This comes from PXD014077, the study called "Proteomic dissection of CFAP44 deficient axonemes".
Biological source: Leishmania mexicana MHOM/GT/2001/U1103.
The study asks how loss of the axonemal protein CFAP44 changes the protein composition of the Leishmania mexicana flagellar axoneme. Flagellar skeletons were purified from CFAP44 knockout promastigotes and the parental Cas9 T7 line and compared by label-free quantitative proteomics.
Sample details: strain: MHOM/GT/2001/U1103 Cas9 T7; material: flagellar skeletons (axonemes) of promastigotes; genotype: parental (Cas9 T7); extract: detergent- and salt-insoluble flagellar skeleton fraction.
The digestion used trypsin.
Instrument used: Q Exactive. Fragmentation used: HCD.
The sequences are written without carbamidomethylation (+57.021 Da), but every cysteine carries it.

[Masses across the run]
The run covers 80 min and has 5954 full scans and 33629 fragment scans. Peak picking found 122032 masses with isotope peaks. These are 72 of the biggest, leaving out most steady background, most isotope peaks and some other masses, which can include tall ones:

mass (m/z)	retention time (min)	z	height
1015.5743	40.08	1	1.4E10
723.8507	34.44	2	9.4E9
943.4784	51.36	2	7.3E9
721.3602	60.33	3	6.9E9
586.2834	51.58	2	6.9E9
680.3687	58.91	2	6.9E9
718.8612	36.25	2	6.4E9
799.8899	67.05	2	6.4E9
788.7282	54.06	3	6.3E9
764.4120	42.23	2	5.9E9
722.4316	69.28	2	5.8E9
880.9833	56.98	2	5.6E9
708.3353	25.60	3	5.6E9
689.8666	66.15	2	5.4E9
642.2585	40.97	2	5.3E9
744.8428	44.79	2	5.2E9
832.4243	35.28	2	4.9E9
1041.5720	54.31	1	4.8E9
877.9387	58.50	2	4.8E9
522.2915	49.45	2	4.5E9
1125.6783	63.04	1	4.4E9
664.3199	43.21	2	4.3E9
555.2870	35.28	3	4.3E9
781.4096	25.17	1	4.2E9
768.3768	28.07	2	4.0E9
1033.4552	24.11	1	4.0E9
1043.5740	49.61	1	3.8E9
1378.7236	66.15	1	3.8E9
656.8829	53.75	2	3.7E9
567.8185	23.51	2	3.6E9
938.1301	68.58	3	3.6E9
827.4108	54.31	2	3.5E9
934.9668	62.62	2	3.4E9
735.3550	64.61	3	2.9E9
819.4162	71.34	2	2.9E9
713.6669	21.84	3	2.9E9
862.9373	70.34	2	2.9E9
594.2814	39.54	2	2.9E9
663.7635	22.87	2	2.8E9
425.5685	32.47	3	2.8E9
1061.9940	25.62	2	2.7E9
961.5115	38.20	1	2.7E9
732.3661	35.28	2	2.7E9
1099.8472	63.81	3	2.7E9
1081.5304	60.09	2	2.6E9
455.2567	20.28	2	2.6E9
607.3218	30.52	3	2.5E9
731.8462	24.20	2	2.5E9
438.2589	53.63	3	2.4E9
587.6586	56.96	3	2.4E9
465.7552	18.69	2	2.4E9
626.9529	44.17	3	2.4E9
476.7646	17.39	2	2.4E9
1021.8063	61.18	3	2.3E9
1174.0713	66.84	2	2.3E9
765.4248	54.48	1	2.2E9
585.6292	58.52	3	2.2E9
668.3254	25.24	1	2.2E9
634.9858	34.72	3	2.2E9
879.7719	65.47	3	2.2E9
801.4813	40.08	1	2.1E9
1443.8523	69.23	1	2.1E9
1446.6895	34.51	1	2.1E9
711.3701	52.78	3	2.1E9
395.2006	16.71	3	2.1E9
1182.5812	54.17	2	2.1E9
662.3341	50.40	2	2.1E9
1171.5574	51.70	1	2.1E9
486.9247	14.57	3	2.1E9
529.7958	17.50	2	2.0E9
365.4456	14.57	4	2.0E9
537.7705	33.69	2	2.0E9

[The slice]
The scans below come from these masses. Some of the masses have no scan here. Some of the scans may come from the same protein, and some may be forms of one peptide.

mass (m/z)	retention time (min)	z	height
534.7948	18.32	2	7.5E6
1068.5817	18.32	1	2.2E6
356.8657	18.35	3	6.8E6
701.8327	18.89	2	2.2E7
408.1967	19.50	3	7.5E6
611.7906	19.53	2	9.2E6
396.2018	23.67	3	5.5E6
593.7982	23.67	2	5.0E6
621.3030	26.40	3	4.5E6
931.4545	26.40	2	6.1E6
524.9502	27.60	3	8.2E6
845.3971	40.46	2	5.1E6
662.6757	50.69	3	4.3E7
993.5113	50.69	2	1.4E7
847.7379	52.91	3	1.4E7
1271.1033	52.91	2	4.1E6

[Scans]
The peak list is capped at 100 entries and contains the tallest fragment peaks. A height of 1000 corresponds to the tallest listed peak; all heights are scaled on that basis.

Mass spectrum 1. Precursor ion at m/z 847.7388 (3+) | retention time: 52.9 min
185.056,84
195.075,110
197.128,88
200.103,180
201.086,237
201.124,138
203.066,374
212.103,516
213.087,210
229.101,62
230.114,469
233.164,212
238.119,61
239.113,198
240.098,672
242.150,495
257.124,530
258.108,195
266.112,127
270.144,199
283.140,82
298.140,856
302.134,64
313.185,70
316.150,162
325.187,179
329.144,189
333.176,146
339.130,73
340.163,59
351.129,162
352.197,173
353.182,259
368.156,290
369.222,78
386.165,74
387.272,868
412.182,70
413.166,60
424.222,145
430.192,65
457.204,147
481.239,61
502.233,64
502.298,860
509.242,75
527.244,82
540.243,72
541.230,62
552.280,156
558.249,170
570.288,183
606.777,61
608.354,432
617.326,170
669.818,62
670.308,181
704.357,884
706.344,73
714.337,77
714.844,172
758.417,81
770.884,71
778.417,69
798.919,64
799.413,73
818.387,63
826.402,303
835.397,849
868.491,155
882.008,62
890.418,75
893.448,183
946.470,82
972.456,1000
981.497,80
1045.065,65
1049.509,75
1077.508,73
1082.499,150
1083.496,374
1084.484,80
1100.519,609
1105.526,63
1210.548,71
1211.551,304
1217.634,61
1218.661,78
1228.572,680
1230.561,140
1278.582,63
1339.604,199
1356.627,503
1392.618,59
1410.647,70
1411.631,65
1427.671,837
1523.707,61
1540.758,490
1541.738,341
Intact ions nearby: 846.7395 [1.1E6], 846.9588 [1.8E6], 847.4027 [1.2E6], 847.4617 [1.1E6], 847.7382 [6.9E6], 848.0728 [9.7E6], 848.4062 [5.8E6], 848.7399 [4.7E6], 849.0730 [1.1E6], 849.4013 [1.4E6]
Ions assigned:
- 387.272: y3
- 502.298: y4
- 617.326: y5
- 704.357: y6
- 835.397: y7
- 972.456: y8
- 1100.519: y9
- 1228.572: y10
- 1356.627: y11
- 1427.671: y12
- 714.337: y12++
- 1540.758: y13
- 770.884: y13++
- 1049.509: y18++
- 203.066: b2
- 316.150: b3
- 1082.499: y9-H2O
- 1083.496: y9-NH3
- 1211.551: y10-NH3
- 1339.604: y11-NH3
- 669.818: y11-H2O++
- 670.308: y11-NH3++
- 1410.647: y12-NH3
- 826.402: y14-NH3++
- 890.418: y15-NH3++
- 185.056: b2-H2O
- 298.140: b3-H2O
- 527.244: b5-H2O
- 200.103: AQ internal
- 201.086: AE internal
- 201.124: SL internal
- 212.103: QT-H2O internal
- 230.114: QT internal
- 240.098: EQ-H2O internal
- 242.150: LQ internal
- 257.124: QQ internal
- 258.108: EQ internal
- 302.134: TAE internal
- 313.185: QLA internal
- 329.144: AEQ internal
- 368.156: EQQ-H2O internal
- 386.165: EQQ internal
- 430.192: QTAE internal
- 457.204: AEQQ internal
Putative IDs:
#1 DSLQTAEQQLAQQQHMSDDLVR: secure

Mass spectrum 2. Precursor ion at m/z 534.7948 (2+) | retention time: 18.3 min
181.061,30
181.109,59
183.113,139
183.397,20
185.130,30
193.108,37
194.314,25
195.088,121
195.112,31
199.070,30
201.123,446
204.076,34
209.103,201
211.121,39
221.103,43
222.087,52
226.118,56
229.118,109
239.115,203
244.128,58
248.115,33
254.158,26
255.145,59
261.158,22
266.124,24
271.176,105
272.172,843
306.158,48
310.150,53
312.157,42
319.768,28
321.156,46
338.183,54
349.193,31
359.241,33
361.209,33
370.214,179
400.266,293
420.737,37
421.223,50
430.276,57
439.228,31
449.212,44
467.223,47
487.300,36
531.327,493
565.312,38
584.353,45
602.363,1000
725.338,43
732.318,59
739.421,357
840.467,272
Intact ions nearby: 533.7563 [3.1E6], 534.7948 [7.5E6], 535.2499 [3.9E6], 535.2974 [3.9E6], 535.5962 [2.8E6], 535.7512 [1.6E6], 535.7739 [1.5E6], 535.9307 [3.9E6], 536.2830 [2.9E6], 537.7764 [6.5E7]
Ions assigned:
- 359.241: y3
- 430.276: y4
- 531.327: y5
- 602.363: y6
- 739.421: y7
- 370.214: y7++
- 840.467: y8
- 420.737: y8++
- 229.118: b2
- 467.223: b4
- 271.176: y2-NH3
- 584.353: y6-H2O
- 361.209: y7-H2O++
- 312.157: b3-H2O
- 449.212: b4-H2O
- 201.123: a2
- 439.228: a4
- 181.109: HA-CO internal
- 185.130: AL internal
- 209.103: HA internal
- 211.121: TH-CO internal
- 221.103: TH-H2O internal
- 226.118: ATA-H2O internal
- 239.115: TH internal
- 244.128: ATA internal
- 310.150: THA internal
- 338.183: VTH internal
Putative IDs:
#1 EVTHATAALR: secure

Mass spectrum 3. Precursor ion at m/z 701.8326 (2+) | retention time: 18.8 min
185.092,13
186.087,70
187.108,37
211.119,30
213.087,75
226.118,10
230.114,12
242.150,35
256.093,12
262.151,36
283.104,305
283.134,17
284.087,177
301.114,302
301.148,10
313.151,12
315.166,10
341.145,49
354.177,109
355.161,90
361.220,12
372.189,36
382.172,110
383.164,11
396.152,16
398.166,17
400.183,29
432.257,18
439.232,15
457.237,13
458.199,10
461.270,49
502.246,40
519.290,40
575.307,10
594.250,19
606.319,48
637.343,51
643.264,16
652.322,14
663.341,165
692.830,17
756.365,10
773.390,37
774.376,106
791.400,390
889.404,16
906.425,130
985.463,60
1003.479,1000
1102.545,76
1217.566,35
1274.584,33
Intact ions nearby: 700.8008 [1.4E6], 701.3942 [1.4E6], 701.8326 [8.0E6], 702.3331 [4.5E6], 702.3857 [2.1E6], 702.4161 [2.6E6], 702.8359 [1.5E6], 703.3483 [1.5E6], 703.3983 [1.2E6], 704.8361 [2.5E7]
Ions assigned:
- 262.151: y2
- 361.220: y3
- 432.257: y4
- 519.290: y5
- 606.319: y6
- 663.341: y7
- 791.400: y8
- 906.425: y9
- 1003.479: y10
- 502.246: y10++
- 1102.545: y11
- 1217.566: y12
- 1274.584: y13
- 186.087: b2
- 301.114: b3
- 400.183: b4
- 773.390: y8-H2O
- 774.376: y8-NH3
- 889.404: y9-NH3
- 985.463: y10-H2O
- 283.104: b3-H2O
- 284.087: b3-NH3
- 382.172: b4-H2O
- 594.250: b6-H2O
- 372.189: a4
- 692.830: precursor-H2O++
- 185.092: PD-CO internal
- 187.108: VS internal
- 213.087: PD internal
- 341.145: PDQ internal
- 398.166: PDQG internal
Putative IDs:
#1 QGDVPDQGSSAVSR: secure

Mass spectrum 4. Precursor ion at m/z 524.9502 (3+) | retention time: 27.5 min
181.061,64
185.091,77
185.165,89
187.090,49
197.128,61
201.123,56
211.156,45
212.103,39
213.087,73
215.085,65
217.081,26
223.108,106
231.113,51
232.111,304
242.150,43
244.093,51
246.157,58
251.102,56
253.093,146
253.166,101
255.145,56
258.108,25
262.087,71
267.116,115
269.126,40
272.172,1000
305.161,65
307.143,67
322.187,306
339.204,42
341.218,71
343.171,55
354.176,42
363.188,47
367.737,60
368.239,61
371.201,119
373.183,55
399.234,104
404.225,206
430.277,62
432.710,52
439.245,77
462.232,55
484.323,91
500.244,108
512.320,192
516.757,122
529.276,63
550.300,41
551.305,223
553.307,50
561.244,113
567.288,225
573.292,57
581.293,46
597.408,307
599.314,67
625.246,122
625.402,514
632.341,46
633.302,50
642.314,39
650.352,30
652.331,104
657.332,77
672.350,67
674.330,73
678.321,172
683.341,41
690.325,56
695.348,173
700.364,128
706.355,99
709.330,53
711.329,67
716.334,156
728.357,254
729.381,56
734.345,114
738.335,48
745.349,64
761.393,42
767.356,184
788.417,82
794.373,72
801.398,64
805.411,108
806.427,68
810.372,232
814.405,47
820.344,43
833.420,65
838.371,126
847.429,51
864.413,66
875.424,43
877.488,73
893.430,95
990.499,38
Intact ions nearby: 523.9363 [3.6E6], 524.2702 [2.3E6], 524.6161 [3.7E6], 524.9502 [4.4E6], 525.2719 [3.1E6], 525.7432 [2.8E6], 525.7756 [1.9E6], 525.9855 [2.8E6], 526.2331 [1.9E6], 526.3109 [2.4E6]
Ions assigned:
- 246.157: y2
- 404.225: y4
- 567.288: y5
- 695.348: y6
- 810.372: y7
- 399.234: b3
- 512.320: b4
- 625.402: b5
- 877.488: b7
- 439.245: b7++
- 678.321: y6-NH3
- 253.166: b2-NH3
- 484.323: a4
- 597.408: a5
Putative IDs:
#1 LRELLHDQYGTAR as its M+1 isotope: secure

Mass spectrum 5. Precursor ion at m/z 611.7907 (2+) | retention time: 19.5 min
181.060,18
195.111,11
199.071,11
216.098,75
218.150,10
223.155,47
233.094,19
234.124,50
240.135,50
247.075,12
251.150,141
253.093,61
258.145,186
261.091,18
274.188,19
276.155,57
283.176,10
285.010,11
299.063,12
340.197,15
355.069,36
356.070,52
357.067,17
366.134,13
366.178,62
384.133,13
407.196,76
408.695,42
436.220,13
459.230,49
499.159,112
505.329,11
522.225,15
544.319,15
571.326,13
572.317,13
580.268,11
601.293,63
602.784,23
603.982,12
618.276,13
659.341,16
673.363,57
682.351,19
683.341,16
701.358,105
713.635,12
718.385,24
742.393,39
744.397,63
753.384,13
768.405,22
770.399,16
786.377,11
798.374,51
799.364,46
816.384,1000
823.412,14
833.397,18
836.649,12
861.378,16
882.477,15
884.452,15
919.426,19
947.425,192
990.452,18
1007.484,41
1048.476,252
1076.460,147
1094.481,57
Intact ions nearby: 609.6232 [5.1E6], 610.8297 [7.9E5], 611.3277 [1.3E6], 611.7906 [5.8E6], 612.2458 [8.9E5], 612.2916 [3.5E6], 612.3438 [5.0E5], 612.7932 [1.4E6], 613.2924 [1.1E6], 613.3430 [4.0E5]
Ions assigned:
- 276.155: y2
- 407.196: y3
- 522.225: y4
- 1007.484: y8
- 216.098: b2
- 459.230: b4
- 572.317: b5
- 701.358: b6
- 816.384: b7
- 408.695: b7++
- 947.425: b8
- 1076.460: b9
- 258.145: y2-H2O
- 990.452: y8-NH3
- 199.071: b2-NH3
- 683.341: b6-H2O
- 798.374: b7-H2O
- 799.364: b7-NH3
- 544.319: a5
- 673.363: a6
- 919.426: a8
- 1048.476: a9
- 602.784: precursor-H2O++
- 233.094: ME-CO internal
- 247.075: DM internal
- 261.091: ME internal
Putative IDs:
#1 SQSRLEDMEK: secure

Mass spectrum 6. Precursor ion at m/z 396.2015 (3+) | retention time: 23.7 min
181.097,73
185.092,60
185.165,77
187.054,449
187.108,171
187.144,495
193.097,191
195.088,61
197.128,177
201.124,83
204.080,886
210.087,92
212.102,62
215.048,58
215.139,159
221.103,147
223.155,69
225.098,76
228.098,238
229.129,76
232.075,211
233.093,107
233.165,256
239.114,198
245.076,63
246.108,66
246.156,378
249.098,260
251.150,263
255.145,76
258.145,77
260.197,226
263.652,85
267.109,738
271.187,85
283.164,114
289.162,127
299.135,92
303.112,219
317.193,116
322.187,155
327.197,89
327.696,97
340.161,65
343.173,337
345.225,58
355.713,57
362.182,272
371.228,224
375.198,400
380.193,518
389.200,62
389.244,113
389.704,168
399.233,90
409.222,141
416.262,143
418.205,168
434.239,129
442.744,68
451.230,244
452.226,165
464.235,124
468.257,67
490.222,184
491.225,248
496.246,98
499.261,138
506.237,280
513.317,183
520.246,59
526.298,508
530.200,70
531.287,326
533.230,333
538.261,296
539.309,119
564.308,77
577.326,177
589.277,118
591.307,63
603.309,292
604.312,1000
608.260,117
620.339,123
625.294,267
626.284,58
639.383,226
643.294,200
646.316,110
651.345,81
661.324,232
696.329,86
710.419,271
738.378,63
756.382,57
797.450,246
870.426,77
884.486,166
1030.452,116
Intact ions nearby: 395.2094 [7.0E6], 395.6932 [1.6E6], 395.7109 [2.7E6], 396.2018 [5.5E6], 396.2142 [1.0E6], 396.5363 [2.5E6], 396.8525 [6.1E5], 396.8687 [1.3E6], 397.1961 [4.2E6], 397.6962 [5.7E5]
Ions assigned:
- 260.197: y2
- 526.298: y4
- 263.652: y4++
- 639.383: y5
- 710.419: y6
- 355.713: y6++
- 797.450: y7
- 399.233: y7++
- 884.486: y8
- 442.744: y8++
- 232.075: b2
- 303.112: b3
- 371.228: y3-H2O
- 530.200: b6-H2O
- 204.080: a2
- 228.098: ASS-H2O internal
- 246.108: ASS internal
- 322.187: ALH internal
- 362.182: LHE-H2O internal
- 380.193: LHE internal
- 409.222: SALH internal
- 451.230: ALHE internal
Putative IDs:
#1 CAASSALHEIK: secure
Further peaks fit a co-eluting peptide: AVIEHCNLHMAER, 4+, precursor 395.69. Ions: y3 375.198, y4 506.237, y5 643.294, y6 756.382, y7 870.426, y8 1030.452

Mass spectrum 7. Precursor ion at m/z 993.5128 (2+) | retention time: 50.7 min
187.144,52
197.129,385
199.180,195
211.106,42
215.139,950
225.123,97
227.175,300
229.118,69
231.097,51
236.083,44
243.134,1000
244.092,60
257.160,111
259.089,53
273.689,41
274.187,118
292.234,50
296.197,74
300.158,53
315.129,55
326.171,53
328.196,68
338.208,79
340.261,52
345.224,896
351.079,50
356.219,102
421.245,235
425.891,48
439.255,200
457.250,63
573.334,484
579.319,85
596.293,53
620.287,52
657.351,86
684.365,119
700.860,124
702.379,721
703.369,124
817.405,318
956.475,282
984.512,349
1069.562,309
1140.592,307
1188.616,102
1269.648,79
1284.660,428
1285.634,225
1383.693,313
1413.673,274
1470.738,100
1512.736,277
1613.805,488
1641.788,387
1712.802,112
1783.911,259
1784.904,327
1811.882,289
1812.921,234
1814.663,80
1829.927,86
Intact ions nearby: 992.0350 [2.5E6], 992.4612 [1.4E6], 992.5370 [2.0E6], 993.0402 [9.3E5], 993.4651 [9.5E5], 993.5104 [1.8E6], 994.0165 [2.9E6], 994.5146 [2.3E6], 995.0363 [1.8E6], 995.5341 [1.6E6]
Ions assigned:
- 274.187: y2
- 345.224: y3
- 573.334: y5
- 702.379: y6
- 817.405: y7
- 579.319: y10++
- 700.860: y12++
- 243.134: b2
- 356.219: b3
- 1284.660: b11
- 1413.673: b12
- 1512.736: b13
- 1641.788: b14
- 1712.802: b15
- 1811.882: b16
- 257.160: y2-NH3
- 328.196: y3-NH3
- 684.365: y6-H2O
- 956.475: y8-NH3
- 1069.562: y9-NH3
- 1140.592: y10-NH3
- 1269.648: y11-NH3
- 1383.693: y12-NH3
- 1613.805: y14-NH3
- 225.123: b2-H2O
- 338.208: b3-H2O
- 439.255: b4-H2O
- 215.139: a2
- 1783.911: a16
- 984.512: precursor-H2O++
- 199.180: LL-CO internal
- 211.106: EV-H2O internal
- 227.175: LL internal
- 229.118: EV internal
- 231.097: TE internal
- 244.092: EN internal
- 315.129: NEA internal
- 1784.904: a16 isotope
Putative IDs:
#1 ELLTENEALRDEVEAVR: secure

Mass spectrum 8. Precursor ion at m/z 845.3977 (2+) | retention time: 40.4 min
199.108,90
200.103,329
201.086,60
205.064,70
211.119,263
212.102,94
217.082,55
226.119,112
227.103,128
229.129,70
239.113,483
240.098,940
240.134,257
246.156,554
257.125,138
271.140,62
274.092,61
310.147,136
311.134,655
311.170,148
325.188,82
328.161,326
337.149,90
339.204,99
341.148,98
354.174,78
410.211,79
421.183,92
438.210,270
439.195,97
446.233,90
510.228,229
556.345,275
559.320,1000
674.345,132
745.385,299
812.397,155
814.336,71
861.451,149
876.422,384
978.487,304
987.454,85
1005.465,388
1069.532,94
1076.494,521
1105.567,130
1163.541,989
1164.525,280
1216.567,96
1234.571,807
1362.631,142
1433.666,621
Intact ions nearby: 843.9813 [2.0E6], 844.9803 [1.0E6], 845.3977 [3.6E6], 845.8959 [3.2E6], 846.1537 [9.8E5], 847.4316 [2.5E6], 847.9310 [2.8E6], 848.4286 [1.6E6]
Ions assigned:
- 246.156: y2
- 446.233: y4
- 559.320: y5
- 674.345: y6
- 745.385: y7
- 876.422: y8
- 1005.465: y9
- 1076.494: y10
- 1163.541: y11
- 1234.571: y12
- 1362.631: y13
- 1433.666: y14
- 257.125: b2
- 328.161: b3
- 987.454: y9-H2O
- 1216.567: y12-H2O
- 239.113: b2-H2O
- 240.098: b2-NH3
- 310.147: b3-H2O
- 311.134: b3-NH3
- 438.210: b4-H2O
- 439.195: b4-NH3
- 510.228: b5-NH3
- 229.129: a2
- 200.103: QA internal
- 201.086: AE internal
- 271.140: AQA internal
Putative IDs:
#1 QQAQASAEMADLAEAR: secure

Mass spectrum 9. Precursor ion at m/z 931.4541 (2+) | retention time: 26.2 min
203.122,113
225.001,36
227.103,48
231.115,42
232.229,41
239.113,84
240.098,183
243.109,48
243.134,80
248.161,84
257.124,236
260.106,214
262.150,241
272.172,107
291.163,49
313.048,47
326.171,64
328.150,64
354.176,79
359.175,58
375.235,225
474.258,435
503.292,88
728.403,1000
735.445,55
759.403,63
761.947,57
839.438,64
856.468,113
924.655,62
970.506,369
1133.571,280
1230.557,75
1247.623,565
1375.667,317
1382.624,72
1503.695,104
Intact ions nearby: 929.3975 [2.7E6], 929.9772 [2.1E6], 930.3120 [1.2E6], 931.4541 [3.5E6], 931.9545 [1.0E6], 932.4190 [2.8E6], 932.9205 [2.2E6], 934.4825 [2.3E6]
Ions assigned:
- 262.150: y2
- 375.235: y3
- 503.292: y4
- 728.403: y6
- 856.468: y7
- 970.506: y8
- 1133.571: y9
- 1247.623: y10
- 1375.667: y11
- 231.115: b2
- 359.175: b3
- 839.438: y7-NH3
- 203.122: a2
- 243.109: QN internal
- 257.124: QQ internal
- 260.106: MQ internal
- 354.176: QPQ internal
Putative IDs:
#1 VMQQQNYNQPQQLSR: secure

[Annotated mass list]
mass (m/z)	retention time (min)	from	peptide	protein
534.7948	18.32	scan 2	EVTHATAALR	Uncharacterized protein (E9B4N2)
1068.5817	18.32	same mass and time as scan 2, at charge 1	EVTHATAALR	Uncharacterized protein (E9B4N2)
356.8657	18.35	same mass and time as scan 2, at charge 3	EVTHATAALR	Uncharacterized protein (E9B4N2)
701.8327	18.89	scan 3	QGDVPDQGSSAVSR	Uncharacterized protein (E9B4N2)
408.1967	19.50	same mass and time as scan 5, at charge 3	SQSRLEDMEK	Uncharacterized protein (E9B4N2)
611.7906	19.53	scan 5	SQSRLEDMEK	Uncharacterized protein (E9B4N2)
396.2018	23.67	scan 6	CAASSALHEIK	Uncharacterized protein (E9B4N2)
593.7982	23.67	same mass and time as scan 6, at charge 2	CAASSALHEIK	Uncharacterized protein (E9B4N2)
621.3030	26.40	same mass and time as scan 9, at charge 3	VMQQQNYNQPQQLSR	Uncharacterized protein (E9B4N2)
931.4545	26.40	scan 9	VMQQQNYNQPQQLSR	Uncharacterized protein (E9B4N2)
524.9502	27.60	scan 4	LRELLHDQYGTAR as its M+1 isotope	Uncharacterized protein (E9B4N2)
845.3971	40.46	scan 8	QQAQASAEMADLAEAR	Uncharacterized protein (E9B4N2)
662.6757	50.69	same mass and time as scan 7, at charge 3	ELLTENEALRDEVEAVR	Uncharacterized protein (E9B4N2)
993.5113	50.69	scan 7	ELLTENEALRDEVEAVR	Uncharacterized protein (E9B4N2)
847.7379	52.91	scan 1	DSLQTAEQQLAQQQHMSDDLVR	Uncharacterized protein (E9B4N2)
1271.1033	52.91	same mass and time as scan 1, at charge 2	DSLQTAEQQLAQQQHMSDDLVR	Uncharacterized protein (E9B4N2)

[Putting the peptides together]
- Scans 1, 2, 3, 4, 5, 6, 7, 8 and 9: 9 peptides of Uncharacterized protein (LMXM_33_0630, E9B4N2). These scans cover residues 95-116, 164-173, 202-218, 447-461, 480-493, 588-614, 708-720 and 761-770 of its 786 residues.